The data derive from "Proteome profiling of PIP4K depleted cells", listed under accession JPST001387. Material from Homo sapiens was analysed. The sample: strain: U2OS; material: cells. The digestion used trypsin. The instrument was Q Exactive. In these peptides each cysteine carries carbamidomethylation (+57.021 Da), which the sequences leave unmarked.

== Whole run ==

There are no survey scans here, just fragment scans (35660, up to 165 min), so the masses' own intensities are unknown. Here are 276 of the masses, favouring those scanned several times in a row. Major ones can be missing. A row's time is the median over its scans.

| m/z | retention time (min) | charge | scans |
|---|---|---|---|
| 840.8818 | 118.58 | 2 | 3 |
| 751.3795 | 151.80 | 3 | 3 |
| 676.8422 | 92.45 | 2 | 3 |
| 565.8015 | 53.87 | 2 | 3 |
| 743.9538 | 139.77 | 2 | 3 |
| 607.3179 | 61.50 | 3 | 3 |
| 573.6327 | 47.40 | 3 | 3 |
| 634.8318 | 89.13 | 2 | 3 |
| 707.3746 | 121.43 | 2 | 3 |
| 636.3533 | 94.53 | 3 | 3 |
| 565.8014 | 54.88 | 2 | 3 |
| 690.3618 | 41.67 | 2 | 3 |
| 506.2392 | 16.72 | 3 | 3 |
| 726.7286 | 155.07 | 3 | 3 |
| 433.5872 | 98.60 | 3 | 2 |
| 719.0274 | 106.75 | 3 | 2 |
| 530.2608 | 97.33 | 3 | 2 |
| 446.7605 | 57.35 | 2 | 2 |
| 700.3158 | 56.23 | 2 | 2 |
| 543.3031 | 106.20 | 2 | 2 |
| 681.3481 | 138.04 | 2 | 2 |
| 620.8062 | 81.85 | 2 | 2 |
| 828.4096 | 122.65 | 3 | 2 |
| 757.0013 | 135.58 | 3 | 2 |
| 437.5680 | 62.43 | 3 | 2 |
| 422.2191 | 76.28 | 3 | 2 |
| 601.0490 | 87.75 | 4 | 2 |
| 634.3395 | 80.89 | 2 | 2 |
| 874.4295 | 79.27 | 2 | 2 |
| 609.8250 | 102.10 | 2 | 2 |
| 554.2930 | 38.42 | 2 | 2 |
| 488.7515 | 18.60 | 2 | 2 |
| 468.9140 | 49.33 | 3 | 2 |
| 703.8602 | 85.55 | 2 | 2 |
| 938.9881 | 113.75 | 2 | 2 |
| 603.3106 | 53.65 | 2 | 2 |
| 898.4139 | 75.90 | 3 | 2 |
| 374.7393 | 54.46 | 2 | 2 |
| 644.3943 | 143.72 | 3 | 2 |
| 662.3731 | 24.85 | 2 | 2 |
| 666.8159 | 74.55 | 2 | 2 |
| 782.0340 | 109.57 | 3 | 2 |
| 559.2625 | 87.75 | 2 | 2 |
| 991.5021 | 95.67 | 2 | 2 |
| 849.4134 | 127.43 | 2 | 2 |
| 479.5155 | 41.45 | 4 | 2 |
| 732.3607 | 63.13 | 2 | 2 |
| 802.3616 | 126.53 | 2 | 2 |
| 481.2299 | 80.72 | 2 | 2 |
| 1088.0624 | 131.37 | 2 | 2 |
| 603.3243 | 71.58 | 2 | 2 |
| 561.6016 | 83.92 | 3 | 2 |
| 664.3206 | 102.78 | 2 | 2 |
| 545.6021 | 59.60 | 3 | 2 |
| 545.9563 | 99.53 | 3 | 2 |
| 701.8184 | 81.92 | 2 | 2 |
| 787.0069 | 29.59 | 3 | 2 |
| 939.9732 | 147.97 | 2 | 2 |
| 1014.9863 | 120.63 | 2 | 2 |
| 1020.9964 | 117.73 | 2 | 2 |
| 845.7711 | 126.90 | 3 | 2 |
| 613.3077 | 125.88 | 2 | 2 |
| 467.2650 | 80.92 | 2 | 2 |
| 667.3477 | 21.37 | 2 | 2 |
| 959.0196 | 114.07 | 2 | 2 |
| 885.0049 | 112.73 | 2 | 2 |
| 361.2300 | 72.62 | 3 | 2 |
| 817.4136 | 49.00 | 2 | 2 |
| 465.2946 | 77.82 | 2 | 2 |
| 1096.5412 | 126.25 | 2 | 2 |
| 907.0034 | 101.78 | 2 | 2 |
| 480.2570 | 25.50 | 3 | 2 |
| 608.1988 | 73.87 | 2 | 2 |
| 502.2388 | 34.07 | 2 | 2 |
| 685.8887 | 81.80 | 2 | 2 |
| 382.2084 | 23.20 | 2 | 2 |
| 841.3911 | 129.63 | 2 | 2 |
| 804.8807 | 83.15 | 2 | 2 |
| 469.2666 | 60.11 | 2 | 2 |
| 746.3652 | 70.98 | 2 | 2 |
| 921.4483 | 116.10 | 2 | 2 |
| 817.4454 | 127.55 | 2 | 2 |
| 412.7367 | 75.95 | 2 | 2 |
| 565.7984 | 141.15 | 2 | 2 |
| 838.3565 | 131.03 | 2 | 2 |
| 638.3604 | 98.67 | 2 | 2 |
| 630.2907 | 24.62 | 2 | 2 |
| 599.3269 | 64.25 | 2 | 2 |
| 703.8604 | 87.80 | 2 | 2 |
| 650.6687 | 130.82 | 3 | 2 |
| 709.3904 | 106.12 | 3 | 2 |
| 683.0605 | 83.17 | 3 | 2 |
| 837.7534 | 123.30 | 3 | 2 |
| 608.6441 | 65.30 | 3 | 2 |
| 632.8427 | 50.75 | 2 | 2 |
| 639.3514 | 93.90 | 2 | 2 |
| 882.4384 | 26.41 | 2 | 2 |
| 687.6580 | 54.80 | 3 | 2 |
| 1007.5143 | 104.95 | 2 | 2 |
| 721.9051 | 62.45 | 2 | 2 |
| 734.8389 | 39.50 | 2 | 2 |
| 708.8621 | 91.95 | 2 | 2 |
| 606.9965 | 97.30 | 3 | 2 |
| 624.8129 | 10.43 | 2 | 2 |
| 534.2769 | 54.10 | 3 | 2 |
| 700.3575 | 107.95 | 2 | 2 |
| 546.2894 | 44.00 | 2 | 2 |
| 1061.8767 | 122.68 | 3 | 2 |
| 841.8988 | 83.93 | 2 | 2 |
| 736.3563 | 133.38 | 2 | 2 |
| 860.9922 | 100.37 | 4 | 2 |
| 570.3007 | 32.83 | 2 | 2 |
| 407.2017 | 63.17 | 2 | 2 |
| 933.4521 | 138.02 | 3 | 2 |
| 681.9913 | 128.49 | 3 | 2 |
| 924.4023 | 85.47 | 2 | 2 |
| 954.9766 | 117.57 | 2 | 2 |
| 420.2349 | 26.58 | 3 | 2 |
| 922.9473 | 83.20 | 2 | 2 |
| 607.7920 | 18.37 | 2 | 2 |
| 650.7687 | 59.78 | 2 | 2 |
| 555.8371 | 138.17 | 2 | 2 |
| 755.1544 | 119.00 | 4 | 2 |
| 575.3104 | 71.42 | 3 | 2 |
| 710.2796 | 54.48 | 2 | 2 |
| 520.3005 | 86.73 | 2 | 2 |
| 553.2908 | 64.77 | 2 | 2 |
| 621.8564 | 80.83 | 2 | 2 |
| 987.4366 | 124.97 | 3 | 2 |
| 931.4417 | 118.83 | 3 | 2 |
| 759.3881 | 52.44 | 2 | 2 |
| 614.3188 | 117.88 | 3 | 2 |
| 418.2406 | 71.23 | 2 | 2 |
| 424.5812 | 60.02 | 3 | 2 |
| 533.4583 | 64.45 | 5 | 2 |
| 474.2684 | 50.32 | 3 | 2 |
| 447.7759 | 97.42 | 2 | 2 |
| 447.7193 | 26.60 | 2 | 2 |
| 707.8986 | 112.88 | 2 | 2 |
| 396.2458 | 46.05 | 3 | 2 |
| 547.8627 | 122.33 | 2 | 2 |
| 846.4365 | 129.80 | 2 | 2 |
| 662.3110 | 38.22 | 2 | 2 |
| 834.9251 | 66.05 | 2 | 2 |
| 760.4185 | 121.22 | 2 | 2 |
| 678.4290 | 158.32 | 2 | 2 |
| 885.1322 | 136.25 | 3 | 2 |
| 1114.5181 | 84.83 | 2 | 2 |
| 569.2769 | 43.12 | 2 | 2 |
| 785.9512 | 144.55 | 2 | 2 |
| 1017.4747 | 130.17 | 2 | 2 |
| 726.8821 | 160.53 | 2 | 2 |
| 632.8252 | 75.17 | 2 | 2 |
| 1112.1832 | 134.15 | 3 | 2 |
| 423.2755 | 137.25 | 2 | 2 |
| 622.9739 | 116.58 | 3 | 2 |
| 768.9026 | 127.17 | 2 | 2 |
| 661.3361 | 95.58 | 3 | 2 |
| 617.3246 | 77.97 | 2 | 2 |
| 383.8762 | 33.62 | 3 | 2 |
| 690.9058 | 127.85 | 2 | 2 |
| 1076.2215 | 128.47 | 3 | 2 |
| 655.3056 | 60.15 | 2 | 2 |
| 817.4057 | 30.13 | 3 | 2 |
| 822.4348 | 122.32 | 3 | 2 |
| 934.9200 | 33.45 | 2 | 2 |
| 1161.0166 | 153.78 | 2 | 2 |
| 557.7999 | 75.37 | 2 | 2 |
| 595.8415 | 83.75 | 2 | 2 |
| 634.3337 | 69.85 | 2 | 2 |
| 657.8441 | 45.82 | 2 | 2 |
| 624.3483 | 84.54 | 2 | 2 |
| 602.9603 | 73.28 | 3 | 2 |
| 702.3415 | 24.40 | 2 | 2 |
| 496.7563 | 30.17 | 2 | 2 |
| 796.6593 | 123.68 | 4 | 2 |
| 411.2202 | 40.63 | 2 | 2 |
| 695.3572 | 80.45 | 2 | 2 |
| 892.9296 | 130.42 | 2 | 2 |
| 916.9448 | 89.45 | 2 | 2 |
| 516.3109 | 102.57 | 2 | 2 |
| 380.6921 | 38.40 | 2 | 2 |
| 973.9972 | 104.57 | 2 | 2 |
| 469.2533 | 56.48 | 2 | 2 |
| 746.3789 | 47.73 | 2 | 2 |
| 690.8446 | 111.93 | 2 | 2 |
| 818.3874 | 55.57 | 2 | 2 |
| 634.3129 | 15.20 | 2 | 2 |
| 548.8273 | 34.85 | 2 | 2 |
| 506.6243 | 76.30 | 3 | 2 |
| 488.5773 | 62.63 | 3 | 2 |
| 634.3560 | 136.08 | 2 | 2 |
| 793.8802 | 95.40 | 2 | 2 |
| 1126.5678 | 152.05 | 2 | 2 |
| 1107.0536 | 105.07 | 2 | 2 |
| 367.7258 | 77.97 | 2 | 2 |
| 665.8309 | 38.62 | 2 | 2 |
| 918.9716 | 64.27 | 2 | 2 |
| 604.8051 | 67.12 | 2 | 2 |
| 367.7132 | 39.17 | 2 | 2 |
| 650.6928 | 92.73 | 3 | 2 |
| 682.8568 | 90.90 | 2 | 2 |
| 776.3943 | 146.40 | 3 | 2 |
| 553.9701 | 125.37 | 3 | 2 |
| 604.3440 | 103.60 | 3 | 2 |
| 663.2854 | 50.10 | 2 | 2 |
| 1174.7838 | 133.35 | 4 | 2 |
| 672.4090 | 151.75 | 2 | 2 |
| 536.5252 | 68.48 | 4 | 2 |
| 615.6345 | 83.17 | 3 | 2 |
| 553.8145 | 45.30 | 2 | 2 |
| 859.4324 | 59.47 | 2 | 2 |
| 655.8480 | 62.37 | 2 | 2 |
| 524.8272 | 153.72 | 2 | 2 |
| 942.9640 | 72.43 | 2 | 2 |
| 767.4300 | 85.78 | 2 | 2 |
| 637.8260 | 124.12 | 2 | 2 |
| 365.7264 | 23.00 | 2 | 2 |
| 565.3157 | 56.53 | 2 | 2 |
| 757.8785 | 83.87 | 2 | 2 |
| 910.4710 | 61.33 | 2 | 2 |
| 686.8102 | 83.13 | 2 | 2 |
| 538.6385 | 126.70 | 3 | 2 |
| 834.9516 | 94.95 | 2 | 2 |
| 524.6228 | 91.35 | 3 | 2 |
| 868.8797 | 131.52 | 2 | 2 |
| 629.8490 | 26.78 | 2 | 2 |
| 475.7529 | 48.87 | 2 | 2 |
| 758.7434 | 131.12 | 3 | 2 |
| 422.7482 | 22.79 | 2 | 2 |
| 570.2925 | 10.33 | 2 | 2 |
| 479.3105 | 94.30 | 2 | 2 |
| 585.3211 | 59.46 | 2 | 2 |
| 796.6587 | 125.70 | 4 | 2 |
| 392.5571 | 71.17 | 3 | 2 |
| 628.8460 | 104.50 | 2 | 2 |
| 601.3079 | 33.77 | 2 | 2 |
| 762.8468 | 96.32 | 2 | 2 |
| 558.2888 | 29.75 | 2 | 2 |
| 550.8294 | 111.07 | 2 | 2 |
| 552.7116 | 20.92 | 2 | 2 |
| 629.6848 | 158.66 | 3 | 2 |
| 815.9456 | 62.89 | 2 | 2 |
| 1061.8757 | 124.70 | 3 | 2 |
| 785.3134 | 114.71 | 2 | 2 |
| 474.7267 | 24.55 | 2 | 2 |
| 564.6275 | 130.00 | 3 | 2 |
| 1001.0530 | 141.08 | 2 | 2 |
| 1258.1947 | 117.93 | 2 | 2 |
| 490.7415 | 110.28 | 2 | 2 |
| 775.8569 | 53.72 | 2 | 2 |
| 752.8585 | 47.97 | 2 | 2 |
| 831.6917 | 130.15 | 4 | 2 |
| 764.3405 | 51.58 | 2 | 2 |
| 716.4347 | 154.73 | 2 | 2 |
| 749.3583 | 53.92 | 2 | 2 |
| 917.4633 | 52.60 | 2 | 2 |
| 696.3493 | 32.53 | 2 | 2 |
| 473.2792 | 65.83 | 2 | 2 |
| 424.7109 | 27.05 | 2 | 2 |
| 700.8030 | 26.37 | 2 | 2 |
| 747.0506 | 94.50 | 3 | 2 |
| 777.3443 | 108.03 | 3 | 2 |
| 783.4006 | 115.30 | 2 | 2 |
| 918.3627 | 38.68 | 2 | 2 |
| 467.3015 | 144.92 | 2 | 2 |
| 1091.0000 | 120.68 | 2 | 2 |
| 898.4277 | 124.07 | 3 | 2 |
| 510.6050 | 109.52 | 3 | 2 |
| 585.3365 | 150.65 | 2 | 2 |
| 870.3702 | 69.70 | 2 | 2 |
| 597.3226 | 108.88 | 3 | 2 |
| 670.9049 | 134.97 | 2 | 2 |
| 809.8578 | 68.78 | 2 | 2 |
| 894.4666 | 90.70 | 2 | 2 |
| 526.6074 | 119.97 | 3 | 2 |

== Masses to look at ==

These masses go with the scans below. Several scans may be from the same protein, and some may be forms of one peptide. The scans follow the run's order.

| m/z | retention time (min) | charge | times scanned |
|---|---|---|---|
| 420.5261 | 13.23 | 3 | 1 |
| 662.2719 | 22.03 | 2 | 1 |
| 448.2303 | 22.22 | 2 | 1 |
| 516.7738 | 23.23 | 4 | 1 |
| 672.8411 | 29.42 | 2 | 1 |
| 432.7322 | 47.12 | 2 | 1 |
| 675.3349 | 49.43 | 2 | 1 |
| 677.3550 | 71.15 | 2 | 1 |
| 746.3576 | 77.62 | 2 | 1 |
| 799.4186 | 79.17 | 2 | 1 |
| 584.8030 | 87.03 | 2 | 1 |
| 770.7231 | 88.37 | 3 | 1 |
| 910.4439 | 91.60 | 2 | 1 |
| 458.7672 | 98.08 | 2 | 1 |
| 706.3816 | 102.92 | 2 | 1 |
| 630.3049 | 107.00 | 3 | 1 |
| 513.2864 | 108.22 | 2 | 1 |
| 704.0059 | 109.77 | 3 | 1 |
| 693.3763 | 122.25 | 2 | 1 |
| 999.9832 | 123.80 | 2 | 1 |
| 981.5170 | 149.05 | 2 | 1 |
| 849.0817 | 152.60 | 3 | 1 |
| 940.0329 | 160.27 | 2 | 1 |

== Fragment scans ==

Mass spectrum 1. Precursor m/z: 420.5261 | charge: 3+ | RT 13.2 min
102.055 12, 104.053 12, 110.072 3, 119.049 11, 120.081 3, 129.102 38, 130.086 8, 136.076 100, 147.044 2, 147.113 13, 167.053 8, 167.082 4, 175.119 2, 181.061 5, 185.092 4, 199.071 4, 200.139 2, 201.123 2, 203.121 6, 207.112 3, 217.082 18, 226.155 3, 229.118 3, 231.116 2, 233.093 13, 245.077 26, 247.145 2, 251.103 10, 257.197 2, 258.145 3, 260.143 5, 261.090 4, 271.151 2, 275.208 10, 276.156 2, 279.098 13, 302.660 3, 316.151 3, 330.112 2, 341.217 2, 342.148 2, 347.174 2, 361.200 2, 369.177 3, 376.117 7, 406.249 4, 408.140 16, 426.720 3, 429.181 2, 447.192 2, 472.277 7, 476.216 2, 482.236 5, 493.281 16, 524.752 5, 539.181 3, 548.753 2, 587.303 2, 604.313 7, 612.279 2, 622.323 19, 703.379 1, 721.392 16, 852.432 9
Best hit: YDEMVESMKK (0.99)
Source protein: 14-3-3 protein epsilon (YWHAE, P62258)
Explained peaks:
* 102.055 = imm(E)
* 104.053 = imm(M)
* 129.102 = y1-H2O
* 130.086 = y1-NH3
* 136.076 = imm(Y)
* 147.113 = y1
* 199.071 = int(ES-H2O)
* 201.123 = int(VE-CO)
* 203.121 = int(MV-CO)
* 217.082 = int(ES)
* 229.118 = int(VE)
* 231.116 = int(MV)
* 245.077 = int(DE)
* 247.145 = y4²⁺
* 251.103 = a2
* 257.197 = y2-H2O
* 260.143 = int(MK)
* 261.090 = b2-H2O
* 275.208 = y2
* 279.098 = b2
* 302.660 = y5-H2O²⁺
* 316.151 = int(VES)
* 347.174 = int(SMK)
* 361.200 = y6²⁺
* 376.117 = int(DEM)
* 406.249 = y3
* 408.140 = b3
* 426.720 = y7²⁺
* 447.192 = int(MVES)
* 476.216 = int(ESMK)
* 482.236 = y8-H2O²⁺
* 493.281 = y4
* 539.181 = b4
* 548.753 = y9²⁺
* 604.313 = y5-H2O
* 622.323 = y5
* 703.379 = y6-H2O
* 721.392 = y6
* 852.432 = y7

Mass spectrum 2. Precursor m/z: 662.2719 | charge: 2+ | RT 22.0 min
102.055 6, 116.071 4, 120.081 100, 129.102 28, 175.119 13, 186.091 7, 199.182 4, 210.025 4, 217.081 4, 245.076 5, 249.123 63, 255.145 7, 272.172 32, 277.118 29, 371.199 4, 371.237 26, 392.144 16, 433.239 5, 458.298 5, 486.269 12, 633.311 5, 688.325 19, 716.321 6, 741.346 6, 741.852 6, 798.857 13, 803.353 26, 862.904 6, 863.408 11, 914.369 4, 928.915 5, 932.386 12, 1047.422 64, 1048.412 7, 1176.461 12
Best hit: FEDEDSDDVPR (0.99)
Source protein: RNA-binding protein 25 (RBM25, P49756)
Explained peaks:
* 102.055 = imm(E)
* 120.081 = imm(F)
* 175.119 = y1
* 217.081 = int(ED-CO)
* 245.076 = int(ED)
* 249.123 = a2
* 255.145 = y2-NH3
* 272.172 = y2
* 277.118 = b2
* 371.237 = y3
* 392.144 = b3
* 486.269 = y4
* 688.325 = y6
* 803.353 = y7
* 932.386 = y8
* 1047.422 = y9
* 1176.461 = y10

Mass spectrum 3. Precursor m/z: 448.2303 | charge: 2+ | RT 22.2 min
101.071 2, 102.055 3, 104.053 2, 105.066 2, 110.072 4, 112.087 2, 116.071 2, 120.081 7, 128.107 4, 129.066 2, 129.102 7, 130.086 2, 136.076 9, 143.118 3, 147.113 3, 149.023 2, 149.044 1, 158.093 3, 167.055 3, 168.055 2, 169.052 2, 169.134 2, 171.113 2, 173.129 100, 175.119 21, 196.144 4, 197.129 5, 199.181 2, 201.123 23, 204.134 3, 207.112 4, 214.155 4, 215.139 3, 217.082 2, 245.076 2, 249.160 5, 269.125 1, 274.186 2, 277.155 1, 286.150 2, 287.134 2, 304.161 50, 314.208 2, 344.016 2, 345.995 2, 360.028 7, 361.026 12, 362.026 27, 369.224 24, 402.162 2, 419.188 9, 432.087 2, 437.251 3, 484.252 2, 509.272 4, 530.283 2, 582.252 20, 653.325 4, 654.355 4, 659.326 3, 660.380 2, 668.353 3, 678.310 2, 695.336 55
Best hit: SILYDER (0.99)
Source protein: Proteasome subunit alpha type-2 (PSMA2, P25787)
Explained peaks:
* 102.055 = imm(E)
* 112.087 = imm(R-NH3)
* 136.076 = imm(Y)
* 158.093 = y1-NH3
* 173.129 = a2
* 175.119 = y1
* 201.123 = b2
* 217.082 = int(DE-CO)
* 245.076 = int(DE)
* 249.160 = int(LY-CO)
* 277.155 = int(LY)
* 286.150 = y2-H2O
* 287.134 = y2-NH3
* 304.161 = y2
* 314.208 = b3
* 402.162 = y3-NH3
* 419.188 = y3
* 582.252 = y4
* 678.310 = y5-NH3
* 695.336 = y5

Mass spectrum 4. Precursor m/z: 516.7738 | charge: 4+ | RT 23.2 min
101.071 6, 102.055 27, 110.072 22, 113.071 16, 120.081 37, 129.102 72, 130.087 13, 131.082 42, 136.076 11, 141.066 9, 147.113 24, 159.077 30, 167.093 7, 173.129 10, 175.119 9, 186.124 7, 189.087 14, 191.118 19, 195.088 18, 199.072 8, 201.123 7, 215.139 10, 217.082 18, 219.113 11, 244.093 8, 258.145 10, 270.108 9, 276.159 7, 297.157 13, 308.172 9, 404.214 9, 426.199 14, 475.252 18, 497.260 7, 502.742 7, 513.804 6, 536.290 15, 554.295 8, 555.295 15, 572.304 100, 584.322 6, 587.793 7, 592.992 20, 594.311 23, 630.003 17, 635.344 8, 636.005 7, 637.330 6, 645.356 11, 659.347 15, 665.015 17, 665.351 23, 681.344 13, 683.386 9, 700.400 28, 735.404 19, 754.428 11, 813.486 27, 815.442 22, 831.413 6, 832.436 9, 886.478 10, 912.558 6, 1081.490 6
Best hit: ASELGHSLNENVLKPAQEK (0.99)
Source protein: ADP-ribosylation factor GTPase-activating protein 1 (ARFGAP1, Q8N6T3)
Explained peaks:
* 101.071 = imm(Q)
* 102.055 = imm(E)
* 110.072 = imm(H)
* 129.102 = y1-H2O
* 130.087 = y1-NH3
* 131.082 = a2
* 141.066 = b2-H2O
* 147.113 = y1
* 159.077 = b2
* 167.093 = int(GH-CO)
* 173.129 = int(SL-CO)
* 189.087 = int(SE-CO)
* 195.088 = int(GH)
* 199.072 = int(SE-H2O)
* 201.123 = int(SL)
* 217.082 = int(SE)
* 244.093 = int(NE)
* 258.145 = y2-H2O
* 270.108 = b3-H2O
* 276.159 = y2
* 297.157 = int(PAQ)
* 308.172 = int(LGH)
* 404.214 = y3
* 426.199 = int(PAQE)
* 475.252 = y4
* 513.804 = y9²⁺
* 536.290 = y14³⁺
* 554.295 = b16³⁺
* 555.295 = y15³⁺
* 572.304 = y5
* 592.992 = y16³⁺
* 635.344 = y11²⁺
* 636.005 = y17³⁺
* 665.015 = y18³⁺
* 665.351 = y18³⁺ iso1
* 700.400 = y6
* 735.404 = y13²⁺
* 813.486 = y7
* 832.436 = y15²⁺
* 912.558 = y8

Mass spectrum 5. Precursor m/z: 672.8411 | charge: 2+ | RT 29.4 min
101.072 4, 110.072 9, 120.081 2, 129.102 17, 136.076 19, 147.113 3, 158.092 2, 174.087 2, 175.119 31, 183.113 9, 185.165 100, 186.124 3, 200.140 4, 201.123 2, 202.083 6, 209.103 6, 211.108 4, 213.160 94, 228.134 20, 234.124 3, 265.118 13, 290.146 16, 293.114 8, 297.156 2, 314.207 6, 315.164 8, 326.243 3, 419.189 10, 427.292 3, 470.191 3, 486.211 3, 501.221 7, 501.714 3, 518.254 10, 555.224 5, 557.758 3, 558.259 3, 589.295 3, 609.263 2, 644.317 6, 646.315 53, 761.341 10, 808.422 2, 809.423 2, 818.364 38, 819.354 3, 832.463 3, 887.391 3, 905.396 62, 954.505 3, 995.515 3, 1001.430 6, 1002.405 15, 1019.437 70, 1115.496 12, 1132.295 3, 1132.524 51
Best hit: VLLTHEVMCSR (0.90)
Source protein: Transcription factor COE2 (EBF2, Q9HAK2)
Explained peaks:
* 110.072 = imm(H)
* 158.092 = y1-NH3
* 175.119 = y1
* 185.165 = a2
* 213.160 = b2
* 326.243 = b3
* 427.292 = b4
* 501.221 = y8-H2O²⁺
* 501.714 = y8-NH3²⁺
* 557.758 = y9-H2O²⁺
* 558.259 = y9-H2O²⁺ iso1
* 1001.430 = y8-H2O
* 1002.405 = y8-NH3
* 1019.437 = y8
* 1115.496 = y9-NH3
* 1132.524 = y9

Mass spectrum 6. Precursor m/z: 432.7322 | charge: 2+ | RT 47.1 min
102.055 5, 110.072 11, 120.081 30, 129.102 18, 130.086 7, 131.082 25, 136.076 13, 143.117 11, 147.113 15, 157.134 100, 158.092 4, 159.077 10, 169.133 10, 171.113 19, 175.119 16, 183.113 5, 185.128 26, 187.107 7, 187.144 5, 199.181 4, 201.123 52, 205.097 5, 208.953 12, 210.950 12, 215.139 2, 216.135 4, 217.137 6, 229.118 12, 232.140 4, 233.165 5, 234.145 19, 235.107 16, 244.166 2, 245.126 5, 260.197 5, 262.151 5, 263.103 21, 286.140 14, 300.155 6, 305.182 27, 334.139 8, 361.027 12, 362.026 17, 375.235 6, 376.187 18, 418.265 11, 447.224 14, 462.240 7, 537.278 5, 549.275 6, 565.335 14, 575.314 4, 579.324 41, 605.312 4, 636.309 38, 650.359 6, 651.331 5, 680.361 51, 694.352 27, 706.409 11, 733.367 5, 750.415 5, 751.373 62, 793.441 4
Best hit: LGDFGLSR (0.99)
Source protein: Focal adhesion kinase 1 (PTK2, Q05397) (or a close relative)
Explained peaks:
* 120.081 = imm(F)
* 143.117 = a2
* 158.092 = y1-NH3
* 171.113 = b2
* 175.119 = y1
* 245.126 = y2-NH3
* 262.151 = y2
* 286.140 = b3
* 375.235 = y3
* 376.187 = y7²⁺
* 579.324 = y5
* 694.352 = y6
* 733.367 = y7-H2O
* 751.373 = y7
Further peaks fit a co-eluting peptide: ALDFIASK, charge 2, m/z 432.75; its peaks: y1 147.113, b2 185.128, y2 234.145, b3 300.155, y3 305.182, y4 418.265, b4 447.224, y5 565.335, y6 680.361, y7 793.441

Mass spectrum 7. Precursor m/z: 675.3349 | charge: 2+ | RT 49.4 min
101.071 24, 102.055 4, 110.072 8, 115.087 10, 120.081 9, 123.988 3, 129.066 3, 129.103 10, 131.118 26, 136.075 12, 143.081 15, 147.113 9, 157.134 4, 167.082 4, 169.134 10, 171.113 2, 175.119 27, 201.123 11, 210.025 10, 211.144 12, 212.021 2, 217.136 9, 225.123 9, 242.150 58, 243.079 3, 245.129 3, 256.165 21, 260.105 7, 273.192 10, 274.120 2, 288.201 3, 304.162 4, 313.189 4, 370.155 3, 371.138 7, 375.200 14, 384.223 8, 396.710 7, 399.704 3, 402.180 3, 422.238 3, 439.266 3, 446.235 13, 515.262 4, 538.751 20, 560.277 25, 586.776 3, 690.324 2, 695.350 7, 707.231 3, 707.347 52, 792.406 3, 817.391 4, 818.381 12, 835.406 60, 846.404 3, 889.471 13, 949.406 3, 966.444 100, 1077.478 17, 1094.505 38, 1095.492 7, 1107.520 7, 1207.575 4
Best hit: AALQMQFNAAER (0.99)
Source protein: Palladin (PALLD, Q8WX93)
Explained peaks:
* 101.071 = imm(Q)
* 102.055 = imm(E)
* 115.087 = a2
* 120.081 = imm(F)
* 143.081 = b2
* 175.119 = y1
* 242.150 = int(LQ)
* 256.165 = b3
* 260.105 = int(QM)
* 304.162 = y2
* 313.189 = int(ALQ)
* 375.200 = y3
* 384.223 = b4
* 446.235 = y4
* 515.262 = b5
* 538.751 = y9-H2O²⁺
* 560.277 = y5
* 690.324 = y6-NH3
* 707.347 = y6
* 817.391 = y7-H2O
* 818.381 = y7-NH3
* 835.406 = y7
* 966.444 = y8
* 1077.478 = y9-NH3
* 1094.505 = y9
* 1207.575 = y10

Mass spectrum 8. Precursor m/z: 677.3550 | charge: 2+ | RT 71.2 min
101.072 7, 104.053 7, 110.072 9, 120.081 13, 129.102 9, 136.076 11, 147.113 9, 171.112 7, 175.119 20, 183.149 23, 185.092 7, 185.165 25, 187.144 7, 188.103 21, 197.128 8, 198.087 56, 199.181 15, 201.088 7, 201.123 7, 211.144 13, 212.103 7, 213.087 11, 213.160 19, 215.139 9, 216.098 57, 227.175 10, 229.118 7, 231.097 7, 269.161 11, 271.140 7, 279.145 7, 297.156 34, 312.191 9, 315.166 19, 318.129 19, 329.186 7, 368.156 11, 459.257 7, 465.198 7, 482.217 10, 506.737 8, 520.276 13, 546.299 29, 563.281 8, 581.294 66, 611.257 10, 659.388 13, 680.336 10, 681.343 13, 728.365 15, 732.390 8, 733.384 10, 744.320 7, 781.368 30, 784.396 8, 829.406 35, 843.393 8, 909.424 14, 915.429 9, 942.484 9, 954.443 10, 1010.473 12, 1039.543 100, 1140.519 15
Best hit: NTVPITFPSSYK (0.99)
Source protein: Melanoma-associated antigen C1 (MAGEC1, O60732)
Explained peaks:
* 120.081 = imm(F)
* 129.102 = y1-H2O
* 136.076 = imm(Y)
* 147.113 = y1
* 183.149 = int(PI-CO)
* 185.092 = int(PS)
* 187.144 = int(IT-CO)
* 188.103 = a2
* 197.128 = int(VP)
* 198.087 = b2-H2O
* 201.123 = int(TV)
* 211.144 = int(PI)
* 215.139 = int(IT)
* 216.098 = b2
* 297.156 = b3-H2O
* 312.191 = int(PIT)
* 315.166 = b3
* 459.257 = int(PITF)
* 520.276 = y9²⁺
* 563.281 = y5-H2O
* 581.294 = y5
* 728.365 = y6
* 829.406 = y7
* 942.484 = y8
* 1039.543 = y9

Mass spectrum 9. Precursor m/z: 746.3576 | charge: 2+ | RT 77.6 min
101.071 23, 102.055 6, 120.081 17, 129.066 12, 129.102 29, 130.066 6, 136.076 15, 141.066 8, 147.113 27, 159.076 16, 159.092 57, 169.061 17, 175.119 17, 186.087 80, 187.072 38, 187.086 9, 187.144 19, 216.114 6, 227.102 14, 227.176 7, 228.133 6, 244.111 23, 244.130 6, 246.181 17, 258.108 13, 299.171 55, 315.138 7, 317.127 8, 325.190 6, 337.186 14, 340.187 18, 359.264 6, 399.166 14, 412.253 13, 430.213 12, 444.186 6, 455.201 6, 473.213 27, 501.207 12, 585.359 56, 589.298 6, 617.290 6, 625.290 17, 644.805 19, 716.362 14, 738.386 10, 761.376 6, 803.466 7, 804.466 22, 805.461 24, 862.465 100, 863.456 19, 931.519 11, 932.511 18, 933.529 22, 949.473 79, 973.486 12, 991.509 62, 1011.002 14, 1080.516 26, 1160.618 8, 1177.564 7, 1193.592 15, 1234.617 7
Best hit: GEAGWEGGYPEIVK (0.99)
Source protein: RNA cytosine C(5)-methyltransferase NSUN2 (NSUN2, Q08J23)
Explained peaks:
* 102.055 = imm(E)
* 129.102 = y1-H2O
* 136.076 = imm(Y)
* 147.113 = y1
* 159.076 = a2
* 159.092 = imm(W)
* 169.061 = b2-H2O
* 187.072 = b2
* 246.181 = y2
* 258.108 = b3
* 340.187 = int(PEI)
* 359.264 = y3
* 444.186 = int(EAGW)
* 473.213 = a5
* 501.207 = b5
* 585.359 = y5
* 589.298 = y10²⁺
* 862.465 = y8
* 991.509 = y9
* 1234.617 = y11

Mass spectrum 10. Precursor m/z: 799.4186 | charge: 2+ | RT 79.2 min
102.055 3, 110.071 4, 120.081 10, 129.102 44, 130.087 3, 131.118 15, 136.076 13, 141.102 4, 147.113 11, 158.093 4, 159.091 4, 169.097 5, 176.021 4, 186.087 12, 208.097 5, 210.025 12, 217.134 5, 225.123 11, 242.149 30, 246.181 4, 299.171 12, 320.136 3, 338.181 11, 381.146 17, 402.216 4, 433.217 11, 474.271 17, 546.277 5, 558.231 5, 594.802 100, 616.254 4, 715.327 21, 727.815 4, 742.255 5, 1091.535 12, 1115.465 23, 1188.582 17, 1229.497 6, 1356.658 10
Best hit: IQPAPPEEYVPMVK (0.90)
Source protein: Focal adhesion kinase 1 (PTK2, Q05397)
Explained peaks:
* 102.055 = imm(E)
* 129.102 = y1-H2O
* 130.087 = y1-NH3
* 136.076 = imm(Y)
* 141.102 = int(PA-CO)
* 147.113 = y1
* 169.097 = int(PA)
* 225.123 = b2-NH3
* 242.149 = b2
* 246.181 = y2
* 474.271 = y4
* 546.277 = y9²⁺
* 594.802 = y10²⁺
* 715.327 = int(PPEEYV)
* 1091.535 = y9
* 1188.582 = y10

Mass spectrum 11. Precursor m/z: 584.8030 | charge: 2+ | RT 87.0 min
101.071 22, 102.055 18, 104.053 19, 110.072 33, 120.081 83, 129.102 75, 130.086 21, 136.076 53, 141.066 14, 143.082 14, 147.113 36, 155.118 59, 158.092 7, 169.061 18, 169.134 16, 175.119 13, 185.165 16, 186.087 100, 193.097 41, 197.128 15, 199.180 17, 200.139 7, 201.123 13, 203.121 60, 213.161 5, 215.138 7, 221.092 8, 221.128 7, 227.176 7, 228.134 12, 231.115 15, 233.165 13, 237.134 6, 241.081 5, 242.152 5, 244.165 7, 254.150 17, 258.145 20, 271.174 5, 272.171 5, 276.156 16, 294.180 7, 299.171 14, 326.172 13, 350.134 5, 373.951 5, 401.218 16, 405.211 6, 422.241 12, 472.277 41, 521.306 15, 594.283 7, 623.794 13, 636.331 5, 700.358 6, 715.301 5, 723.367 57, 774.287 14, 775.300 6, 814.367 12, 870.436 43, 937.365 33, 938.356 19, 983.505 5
Best hit: ANLFSDVQFK (0.99)
Source protein: X-ray repair cross-complementing protein 6 (XRCC6, P12956)
Explained peaks:
* 101.071 = imm(Q)
* 120.081 = imm(F)
* 129.102 = y1-H2O
* 130.086 = y1-NH3
* 147.113 = y1
* 158.092 = a2
* 169.061 = b2-NH3
* 186.087 = b2
* 271.174 = a3
* 294.180 = y2
* 299.171 = b3
* 350.134 = int(FSD)
* 405.211 = y3-NH3
* 422.241 = y3
* 521.306 = y4
* 636.331 = y5
* 723.367 = y6
* 870.436 = y7

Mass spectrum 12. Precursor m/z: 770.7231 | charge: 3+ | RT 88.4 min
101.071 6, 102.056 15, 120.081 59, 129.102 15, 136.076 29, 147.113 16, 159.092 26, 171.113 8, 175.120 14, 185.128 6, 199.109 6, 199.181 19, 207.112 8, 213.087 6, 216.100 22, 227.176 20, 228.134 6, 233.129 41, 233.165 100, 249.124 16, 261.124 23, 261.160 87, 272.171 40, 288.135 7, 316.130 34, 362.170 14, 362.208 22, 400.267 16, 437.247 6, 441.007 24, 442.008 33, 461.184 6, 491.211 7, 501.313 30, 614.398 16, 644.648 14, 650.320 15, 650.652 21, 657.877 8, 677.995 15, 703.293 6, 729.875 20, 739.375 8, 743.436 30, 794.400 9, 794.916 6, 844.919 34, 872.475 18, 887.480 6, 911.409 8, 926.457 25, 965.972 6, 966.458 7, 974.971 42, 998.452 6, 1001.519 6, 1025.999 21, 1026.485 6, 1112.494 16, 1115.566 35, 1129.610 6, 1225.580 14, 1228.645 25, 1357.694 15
Best hit: LFTPYTETEINEEELTKPR (0.99)
Source protein: Rab proteins geranylgeranyltransferase component A 2 (CHML, P26374)
Explained peaks:
* 102.056 = imm(E)
* 120.081 = imm(F)
* 136.076 = imm(Y)
* 171.113 = int(TP-CO)
* 175.120 = y1
* 199.109 = int(TP)
* 228.134 = int(IN)
* 233.129 = int(PY-CO)
* 233.165 = a2
* 249.124 = int(FT)
* 261.124 = int(PY)
* 261.160 = b2
* 272.171 = y2
* 362.170 = int(TPY)
* 362.208 = b3
* 400.267 = y3
* 461.184 = int(TETE)
* 491.211 = int(PYTE)
* 501.313 = y4
* 614.398 = y5
* 650.320 = y16³⁺
* 650.652 = y16³⁺ iso1
* 729.875 = y12²⁺
* 743.436 = y6
* 794.400 = y13²⁺
* 844.919 = y14²⁺
* 872.475 = y7
* 926.457 = y15²⁺
* 965.972 = y16-H2O²⁺
* 966.458 = y16-NH3²⁺
* 974.971 = y16²⁺
* 1001.519 = y8
* 1115.566 = y9
* 1228.645 = y10
* 1357.694 = y11
Further peaks fit a co-eluting peptide: WELNSGDGAFYGPK, charge 2, m/z 770.86; its peaks: y1 147.113, b2 316.130, y7 739.375, y10 998.452, y11 1112.494, y12 1225.580

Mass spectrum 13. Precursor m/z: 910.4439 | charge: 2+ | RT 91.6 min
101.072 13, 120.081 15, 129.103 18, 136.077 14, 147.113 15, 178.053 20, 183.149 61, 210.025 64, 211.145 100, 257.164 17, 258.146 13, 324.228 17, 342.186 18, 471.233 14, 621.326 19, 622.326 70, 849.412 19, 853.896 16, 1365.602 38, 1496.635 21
Best hit: LPLMECVQMTQDVQK (0.90)
Source protein: ATP-dependent 6-phosphofructokinase, platelet type (PFKP, Q01813)
Explained peaks:
* 101.072 = imm(Q)
* 129.103 = y1-H2O
* 147.113 = y1
* 183.149 = a2
* 211.145 = b2
* 258.146 = y2-NH3
* 324.228 = b3
* 342.186 = int(PLM)
* 849.412 = y7
* 853.896 = y14²⁺
* 1365.602 = y11
* 1496.635 = y12

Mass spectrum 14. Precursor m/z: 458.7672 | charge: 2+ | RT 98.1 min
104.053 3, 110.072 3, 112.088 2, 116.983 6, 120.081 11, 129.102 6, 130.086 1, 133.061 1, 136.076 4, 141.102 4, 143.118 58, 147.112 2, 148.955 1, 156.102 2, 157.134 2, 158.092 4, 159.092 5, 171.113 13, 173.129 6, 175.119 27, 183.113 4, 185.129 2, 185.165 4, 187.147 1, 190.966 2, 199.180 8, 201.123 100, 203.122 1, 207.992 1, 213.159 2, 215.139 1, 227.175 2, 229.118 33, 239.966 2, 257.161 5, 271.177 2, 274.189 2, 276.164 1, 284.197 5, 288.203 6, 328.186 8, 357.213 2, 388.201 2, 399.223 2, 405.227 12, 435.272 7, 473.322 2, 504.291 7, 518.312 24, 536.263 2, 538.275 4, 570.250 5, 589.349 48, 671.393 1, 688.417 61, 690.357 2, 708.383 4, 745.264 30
Best hit: DIVALMVR (0.99)
Source protein: DNA topoisomerase 2-alpha (TOP2A, P11388)
Explained peaks:
* 104.053 = imm(M)
* 112.088 = imm(R-NH3)
* 143.118 = int(VA-CO)
* 157.134 = int(AL-CO)
* 158.092 = y1-NH3
* 171.113 = int(VA)
* 175.119 = y1
* 185.129 = int(AL)
* 185.165 = int(IV-CO)
* 201.123 = a2
* 213.159 = int(IV)
* 229.118 = b2
* 257.161 = y2-NH3
* 274.189 = y2
* 284.197 = int(IVA)
* 328.186 = b3
* 388.201 = y3-NH3
* 399.223 = b4
* 405.227 = y3
* 518.312 = y4
* 589.349 = y5
* 671.393 = y6-NH3
* 688.417 = y6

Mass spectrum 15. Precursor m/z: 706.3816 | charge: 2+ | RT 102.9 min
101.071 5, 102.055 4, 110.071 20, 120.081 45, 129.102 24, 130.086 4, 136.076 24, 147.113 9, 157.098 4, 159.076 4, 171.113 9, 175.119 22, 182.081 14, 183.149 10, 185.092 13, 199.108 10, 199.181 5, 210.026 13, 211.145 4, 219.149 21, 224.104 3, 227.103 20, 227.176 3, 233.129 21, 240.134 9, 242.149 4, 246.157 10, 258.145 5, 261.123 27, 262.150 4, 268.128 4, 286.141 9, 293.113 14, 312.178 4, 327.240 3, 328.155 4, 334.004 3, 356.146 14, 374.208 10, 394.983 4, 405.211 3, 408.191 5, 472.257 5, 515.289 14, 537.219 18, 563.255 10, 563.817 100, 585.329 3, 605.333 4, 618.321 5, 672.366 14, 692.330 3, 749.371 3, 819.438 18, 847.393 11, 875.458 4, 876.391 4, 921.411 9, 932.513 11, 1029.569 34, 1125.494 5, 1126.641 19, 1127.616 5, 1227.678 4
Best hit: SPTPPLFSLPEAR (0.99)
Source protein: THO complex subunit 1 (THOC1, Q96FV9)
Explained peaks:
* 102.055 = imm(E)
* 120.081 = imm(F)
* 157.098 = a2
* 171.113 = int(PT-CO)
* 175.119 = y1
* 183.149 = int(PL-CO)
* 185.092 = b2
* 199.108 = int(PT)
* 211.145 = int(PL)
* 227.103 = int(PE)
* 246.157 = y2
* 258.145 = a3
* 268.128 = b3-H2O
* 286.141 = b3
* 472.257 = y4
* 515.289 = y9²⁺
* 563.817 = y10²⁺
* 585.329 = y5
* 605.333 = y11-H2O²⁺
* 672.366 = y6
* 819.438 = y7
* 932.513 = y8
* 1029.569 = y9
* 1126.641 = y10
* 1227.678 = y11

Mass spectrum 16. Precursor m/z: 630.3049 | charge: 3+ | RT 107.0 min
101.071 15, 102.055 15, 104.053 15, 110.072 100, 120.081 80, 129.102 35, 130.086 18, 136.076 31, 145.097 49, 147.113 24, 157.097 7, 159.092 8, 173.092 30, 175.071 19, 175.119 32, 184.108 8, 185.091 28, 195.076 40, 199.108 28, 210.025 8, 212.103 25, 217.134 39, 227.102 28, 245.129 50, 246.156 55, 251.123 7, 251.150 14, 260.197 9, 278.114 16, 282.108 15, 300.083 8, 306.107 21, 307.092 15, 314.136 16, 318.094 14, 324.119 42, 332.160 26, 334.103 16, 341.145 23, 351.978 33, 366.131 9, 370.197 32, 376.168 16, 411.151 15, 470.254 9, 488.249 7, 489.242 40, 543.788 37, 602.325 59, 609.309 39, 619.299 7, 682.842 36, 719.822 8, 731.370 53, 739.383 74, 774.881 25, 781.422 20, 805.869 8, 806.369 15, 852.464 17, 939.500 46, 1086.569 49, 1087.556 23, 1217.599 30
Best hit: NPESPFMFSLHLNEAR (0.99)
Source protein: Kinetochore protein Spc25 (SPC25, Q9HBM1)
Explained peaks:
* 102.055 = imm(E)
* 104.053 = imm(M)
* 110.072 = imm(H)
* 120.081 = imm(F)
* 157.097 = int(SP-CO)
* 175.119 = y1
* 184.108 = a2
* 185.091 = int(SP)
* 195.076 = b2-NH3
* 199.108 = int(PE-CO)
* 212.103 = b2
* 217.134 = int(PF-CO)
* 227.102 = int(PE)
* 245.129 = int(PF)
* 246.156 = y2
* 251.150 = int(LH)
* 314.136 = int(PES)
* 324.119 = b3-NH3
* 332.160 = int(SPF)
* 341.145 = b3
* 370.197 = y6²⁺
* 376.168 = int(PFM)
* 411.151 = b4-NH3
* 470.254 = y8²⁺
* 489.242 = y4
* 543.788 = y9²⁺
* 602.325 = y5
* 609.309 = y10²⁺
* 682.842 = y11²⁺
* 731.370 = y12²⁺
* 739.383 = y6
* 774.881 = y13²⁺
* 852.464 = y7
* 939.500 = y8
* 1086.569 = y9
* 1217.599 = y10

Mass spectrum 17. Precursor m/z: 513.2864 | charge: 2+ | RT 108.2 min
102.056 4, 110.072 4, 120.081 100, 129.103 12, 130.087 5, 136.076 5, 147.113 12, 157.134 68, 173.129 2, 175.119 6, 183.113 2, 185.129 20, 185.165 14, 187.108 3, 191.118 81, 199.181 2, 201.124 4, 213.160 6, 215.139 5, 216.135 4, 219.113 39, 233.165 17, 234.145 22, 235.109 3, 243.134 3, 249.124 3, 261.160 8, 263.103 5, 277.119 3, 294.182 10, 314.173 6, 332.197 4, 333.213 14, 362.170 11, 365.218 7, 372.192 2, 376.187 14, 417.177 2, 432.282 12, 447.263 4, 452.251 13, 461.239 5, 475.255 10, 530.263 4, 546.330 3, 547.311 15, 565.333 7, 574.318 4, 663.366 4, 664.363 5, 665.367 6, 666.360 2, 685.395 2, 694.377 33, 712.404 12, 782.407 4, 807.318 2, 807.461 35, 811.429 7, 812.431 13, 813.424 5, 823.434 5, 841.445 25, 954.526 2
Best hit: AIEFLSAFK (0.99)
Source protein: tRNA (guanine(37)-N(1))-methyltransferase (TRMT5, Q32P41)
Explained peaks:
* 102.056 = imm(E)
* 120.081 = imm(F)
* 129.103 = y1-H2O
* 130.087 = y1-NH3
* 147.113 = y1
* 157.134 = a2
* 185.129 = b2
* 294.182 = y2
* 314.173 = b3
* 365.218 = y3
* 452.251 = y4
* 461.239 = b4
* 546.330 = a5
* 565.333 = y5
* 574.318 = b5
* 712.404 = y6
* 823.434 = y7-H2O
* 841.445 = y7
* 954.526 = y8

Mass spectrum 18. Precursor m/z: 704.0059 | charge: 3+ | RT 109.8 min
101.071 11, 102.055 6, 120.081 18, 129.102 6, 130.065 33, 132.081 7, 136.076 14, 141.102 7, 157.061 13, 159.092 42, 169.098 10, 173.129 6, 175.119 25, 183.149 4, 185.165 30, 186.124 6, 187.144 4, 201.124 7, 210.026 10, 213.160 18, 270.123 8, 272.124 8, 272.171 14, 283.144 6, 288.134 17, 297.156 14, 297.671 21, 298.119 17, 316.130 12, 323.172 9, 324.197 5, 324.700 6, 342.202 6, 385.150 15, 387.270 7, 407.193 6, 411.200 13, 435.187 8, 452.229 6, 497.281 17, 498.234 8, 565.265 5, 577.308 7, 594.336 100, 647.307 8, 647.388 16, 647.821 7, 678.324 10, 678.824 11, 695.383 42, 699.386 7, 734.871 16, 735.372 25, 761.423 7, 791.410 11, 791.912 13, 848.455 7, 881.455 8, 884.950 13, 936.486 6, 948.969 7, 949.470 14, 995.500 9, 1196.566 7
Best hit: EWSLESSPAQNWTPPQPR (0.90)
Source protein: ADP-ribosylation factor GTPase-activating protein 1 (ARFGAP1, Q8N6T3)
Explained peaks:
* 101.071 = imm(Q)
* 102.055 = a1
* 141.102 = int(PA-CO)
* 159.092 = imm(W)
* 169.098 = int(PA)
* 173.129 = int(SL-CO)
* 175.119 = y1
* 201.124 = int(SL)
* 272.124 = int(SSP)
* 272.171 = y2
* 288.134 = a2
* 297.156 = int(PAQ)
* 297.671 = y5²⁺
* 298.119 = b2-H2O
* 316.130 = b2
* 323.172 = int(PPQ)
* 385.150 = b3-H2O
* 411.200 = int(PAQN)
* 497.281 = y4
* 498.234 = b4-H2O
* 577.308 = y5-NH3
* 594.336 = y5
* 695.383 = y6
* 881.455 = y7
* 995.500 = y8

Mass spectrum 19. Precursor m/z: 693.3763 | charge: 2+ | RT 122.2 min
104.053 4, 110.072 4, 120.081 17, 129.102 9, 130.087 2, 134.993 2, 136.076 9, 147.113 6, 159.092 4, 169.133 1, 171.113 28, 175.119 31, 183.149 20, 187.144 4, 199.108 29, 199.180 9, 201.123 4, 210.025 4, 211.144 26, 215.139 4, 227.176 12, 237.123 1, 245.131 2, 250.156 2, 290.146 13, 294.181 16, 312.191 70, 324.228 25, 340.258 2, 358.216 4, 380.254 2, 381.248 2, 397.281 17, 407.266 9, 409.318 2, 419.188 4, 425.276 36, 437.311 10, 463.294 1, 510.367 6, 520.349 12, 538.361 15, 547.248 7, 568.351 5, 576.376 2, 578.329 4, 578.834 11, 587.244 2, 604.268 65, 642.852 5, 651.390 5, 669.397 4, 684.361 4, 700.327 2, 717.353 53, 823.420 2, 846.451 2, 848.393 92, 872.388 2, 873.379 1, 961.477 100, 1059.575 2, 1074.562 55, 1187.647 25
Best hit: TPLLLMLGQEDR (0.99)
Source protein: Acylamino-acid-releasing enzyme (APEH, P13798)
Explained peaks:
* 104.053 = imm(M)
* 171.113 = a2
* 175.119 = y1
* 183.149 = int(PL-CO)
* 199.108 = b2
* 199.180 = int(LL-CO)
* 211.144 = int(PL)
* 227.176 = int(LL)
* 245.131 = int(LM)
* 290.146 = y2
* 294.181 = b3-H2O
* 312.191 = b3
* 324.228 = int(PLL)
* 340.258 = int(LLL)
* 358.216 = int(LLM)
* 397.281 = a4
* 407.266 = b4-H2O
* 419.188 = y3
* 425.276 = b4
* 437.311 = int(PLLL)
* 510.367 = a5
* 520.349 = b5-H2O
* 538.361 = b5
* 547.248 = y4
* 568.351 = int(PLLLM)
* 587.244 = y5-NH3
* 604.268 = y5
* 642.852 = y11²⁺
* 651.390 = b6-H2O
* 669.397 = b6
* 700.327 = y6-NH3
* 717.353 = y6
* 848.393 = y7
* 961.477 = y8
* 1074.562 = y9
* 1187.647 = y10

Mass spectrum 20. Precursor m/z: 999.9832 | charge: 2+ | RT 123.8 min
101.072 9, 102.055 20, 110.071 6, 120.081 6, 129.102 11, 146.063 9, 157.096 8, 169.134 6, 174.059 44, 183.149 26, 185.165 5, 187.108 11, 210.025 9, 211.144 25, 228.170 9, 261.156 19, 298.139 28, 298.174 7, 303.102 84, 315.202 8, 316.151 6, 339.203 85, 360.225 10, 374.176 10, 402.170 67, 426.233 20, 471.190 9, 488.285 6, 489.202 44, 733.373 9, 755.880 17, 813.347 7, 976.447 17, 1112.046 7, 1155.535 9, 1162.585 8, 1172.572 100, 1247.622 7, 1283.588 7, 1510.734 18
Best hit: [+42.0106]-MEVSPLQPVNENMQVNK (0.99)
Source protein: DNA topoisomerase 2-alpha (TOP2A, P11388)
Explained peaks:
* 101.072 = imm(Q)
* 102.055 = imm(E)
* 129.102 = y1-H2O
* 146.063 = a1
* 174.059 = b1
* 183.149 = int(PL-CO)
* 187.108 = int(VS)
* 211.144 = int(PL)
* 261.156 = y2
* 298.139 = int(EVS-H2O)
* 298.174 = int(SPL)
* 303.102 = b2
* 316.151 = int(EVS)
* 339.203 = int(PLQ)
* 360.225 = y3
* 374.176 = a3
* 402.170 = b3
* 426.233 = int(SPLQ)
* 471.190 = b4-H2O
* 488.285 = y4
* 489.202 = b4
* 733.373 = y6
* 976.447 = y8
* 1172.572 = y10

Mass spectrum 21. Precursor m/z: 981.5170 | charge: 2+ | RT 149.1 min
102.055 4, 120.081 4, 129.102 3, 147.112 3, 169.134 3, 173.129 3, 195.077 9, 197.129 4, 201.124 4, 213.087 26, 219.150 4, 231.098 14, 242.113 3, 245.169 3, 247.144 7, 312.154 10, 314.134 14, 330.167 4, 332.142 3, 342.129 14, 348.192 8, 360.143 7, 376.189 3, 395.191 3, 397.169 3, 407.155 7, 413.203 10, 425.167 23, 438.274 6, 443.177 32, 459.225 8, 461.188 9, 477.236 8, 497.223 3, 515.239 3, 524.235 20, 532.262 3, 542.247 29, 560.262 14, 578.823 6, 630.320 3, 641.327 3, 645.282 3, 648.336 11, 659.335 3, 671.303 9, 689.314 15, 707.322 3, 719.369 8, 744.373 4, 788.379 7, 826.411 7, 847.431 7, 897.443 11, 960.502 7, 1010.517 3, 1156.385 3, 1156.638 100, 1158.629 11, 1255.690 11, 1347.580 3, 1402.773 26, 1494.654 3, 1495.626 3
Best hit: ETETVFVPVIQAGMEALK (0.99)
Source protein: Protein transport protein Sec24C (SEC24C, P53992)
Explained peaks:
* 102.055 = a1
* 120.081 = imm(F)
* 129.102 = y1-H2O
* 147.112 = y1
* 169.134 = int(VP-CO)
* 173.129 = int(TV-CO)
* 197.129 = int(VP)
* 201.124 = int(TV)
* 213.087 = b2-H2O
* 219.150 = int(VF-CO)
* 231.098 = b2
* 247.144 = int(VF)
* 312.154 = int(ETV-H2O)
* 330.167 = int(ETV)
* 332.142 = a3
* 342.129 = b3-H2O
* 348.192 = int(TVF)
* 360.143 = b3
* 443.177 = b4-H2O
* 461.188 = b4
* 477.236 = int(ETVF)
* 532.262 = a5
* 542.247 = b5-H2O
* 560.262 = b5
* 578.823 = y11²⁺
* 630.320 = y6-H2O
* 648.336 = y6
* 689.314 = b6-H2O
* 707.322 = b6
* 719.369 = y7
* 788.379 = b7-H2O
* 847.431 = y8
* 960.502 = y9
* 1156.638 = y11
* 1255.690 = y12
* 1402.773 = y13

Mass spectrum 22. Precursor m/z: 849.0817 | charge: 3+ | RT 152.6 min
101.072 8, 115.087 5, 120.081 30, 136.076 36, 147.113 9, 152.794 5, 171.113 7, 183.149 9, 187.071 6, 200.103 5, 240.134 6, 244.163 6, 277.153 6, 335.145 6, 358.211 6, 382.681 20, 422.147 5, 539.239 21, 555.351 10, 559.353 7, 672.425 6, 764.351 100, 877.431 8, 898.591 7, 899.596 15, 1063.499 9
Best hit: FGNTPFLFPLYGQGEIPQGFCR (0.60)
Source protein: Rab proteins geranylgeranyltransferase component A 2 (CHML, P26374), if the peptide is right
Explained peaks:
* 101.072 = imm(Q)
* 120.081 = imm(F)
* 136.076 = imm(Y)
* 187.071 = int(GE)
* 277.153 = int(LY)
* 335.145 = y2
* 358.211 = int(PFL)
* 382.681 = y6²⁺
* 539.239 = y4
* 764.351 = y6
* 877.431 = y7
* 1063.499 = y9

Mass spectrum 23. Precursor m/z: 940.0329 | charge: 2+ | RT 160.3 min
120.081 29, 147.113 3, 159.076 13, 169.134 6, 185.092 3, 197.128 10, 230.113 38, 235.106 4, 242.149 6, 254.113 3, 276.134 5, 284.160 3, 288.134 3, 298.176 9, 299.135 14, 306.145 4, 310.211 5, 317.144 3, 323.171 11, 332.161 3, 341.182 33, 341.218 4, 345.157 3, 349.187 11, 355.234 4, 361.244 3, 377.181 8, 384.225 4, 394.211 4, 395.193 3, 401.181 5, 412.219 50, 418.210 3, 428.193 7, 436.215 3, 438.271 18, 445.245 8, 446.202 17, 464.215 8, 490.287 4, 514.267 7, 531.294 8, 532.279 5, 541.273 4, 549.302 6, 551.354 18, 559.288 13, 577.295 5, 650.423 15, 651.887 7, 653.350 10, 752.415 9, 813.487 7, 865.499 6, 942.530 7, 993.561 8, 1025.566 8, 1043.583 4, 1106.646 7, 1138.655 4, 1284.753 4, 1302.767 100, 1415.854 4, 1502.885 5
Best hit: TGAFSIPVIQIVYETLK (0.99)
Source protein: ATP-dependent RNA helicase DDX1 (DDX1, Q92499)
Explained peaks:
* 120.081 = imm(F)
* 147.113 = y1
* 159.076 = b2
* 169.134 = int(PV-CO)
* 197.128 = int(PV)
* 230.113 = b3
* 235.106 = int(FS)
* 242.149 = int(IQ)
* 276.134 = int(GAF)
* 288.134 = int(AFS-H2O)
* 298.176 = int(SIP)
* 306.145 = int(AFS)
* 310.211 = int(IPV)
* 341.218 = int(VIQ)
* 349.187 = a4
* 355.234 = int(IQI)
* 361.244 = y3
* 377.181 = b4
* 438.271 = int(PVIQ)
* 445.245 = int(FSIP)
* 446.202 = b5-H2O
* 464.215 = b5
* 490.287 = y4
* 549.302 = a6
* 551.354 = int(PVIQI)
* 559.288 = b6-H2O
* 577.295 = b6
* 650.423 = int(PVIQIV)
* 651.887 = y11²⁺
* 653.350 = y5
* 752.415 = y6
* 865.499 = y7
* 993.561 = y8
* 1106.646 = y9
* 1284.753 = y11-H2O
* 1302.767 = y11
* 1415.854 = y12
* 1502.885 = y13

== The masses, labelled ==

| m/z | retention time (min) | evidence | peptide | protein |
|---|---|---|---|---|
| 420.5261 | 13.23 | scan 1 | YDEMVESMKK | YWHAE |
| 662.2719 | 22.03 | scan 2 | FEDEDSDDVPR | RBM25 |
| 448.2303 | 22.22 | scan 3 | SILYDER | PSMA2 |
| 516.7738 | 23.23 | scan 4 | ASELGHSLNENVLKPAQEK | ARFGAP1 |
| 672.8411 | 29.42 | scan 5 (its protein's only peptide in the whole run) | VLLTHEVMCSR | EBF2 (rests on one peptide) |
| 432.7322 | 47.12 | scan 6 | LGDFGLSR | PTK2 (or a close relative) |
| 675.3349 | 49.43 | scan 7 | AALQMQFNAAER | PALLD |
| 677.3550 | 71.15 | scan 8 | NTVPITFPSSYK | MAGEC1 |
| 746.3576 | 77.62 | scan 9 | GEAGWEGGYPEIVK | NSUN2 |
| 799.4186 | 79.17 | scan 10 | IQPAPPEEYVPMVK | PTK2 |
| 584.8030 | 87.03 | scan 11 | ANLFSDVQFK | XRCC6 |
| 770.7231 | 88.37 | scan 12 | LFTPYTETEINEEELTKPR | CHML |
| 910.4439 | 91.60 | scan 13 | LPLMECVQMTQDVQK | PFKP |
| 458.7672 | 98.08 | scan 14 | DIVALMVR | TOP2A |
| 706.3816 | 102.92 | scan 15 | SPTPPLFSLPEAR | THOC1 |
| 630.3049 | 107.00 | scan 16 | NPESPFMFSLHLNEAR | SPC25 |
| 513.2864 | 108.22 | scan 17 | AIEFLSAFK | TRMT5 |
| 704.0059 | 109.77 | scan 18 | EWSLESSPAQNWTPPQPR | ARFGAP1 |
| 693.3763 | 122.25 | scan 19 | TPLLLMLGQEDR | APEH |
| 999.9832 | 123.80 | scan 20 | [+42.0106]-MEVSPLQPVNENMQVNK | TOP2A |
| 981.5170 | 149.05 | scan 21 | ETETVFVPVIQAGMEALK | SEC24C |
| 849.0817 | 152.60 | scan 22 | FGNTPFLFPLYGQGEIPQGFCR (uncertain) | CHML, if the peptide is right |
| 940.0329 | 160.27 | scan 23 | TGAFSIPVIQIVYETLK | DDX1 |

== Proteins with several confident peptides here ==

- Scans 4 and 18: 2 peptides of ADP-ribosylation factor GTPase-activating protein 1 (ARFGAP1, Q8N6T3). These scans cover residues 123-140 and 240-258 of its 406 residues.
- Scans 6 and 10: 2 peptides of Focal adhesion kinase 1 (PTK2, Q05397). These scans cover residues 562-569 and 942-955 of its 1052 residues. 1 of the peptides could also come from a close relative.
- Scans 14 and 20: 2 peptides of DNA topoisomerase 2-alpha (TOP2A, P11388). These scans cover residues 1-17 and 234-241 of its 1531 residues.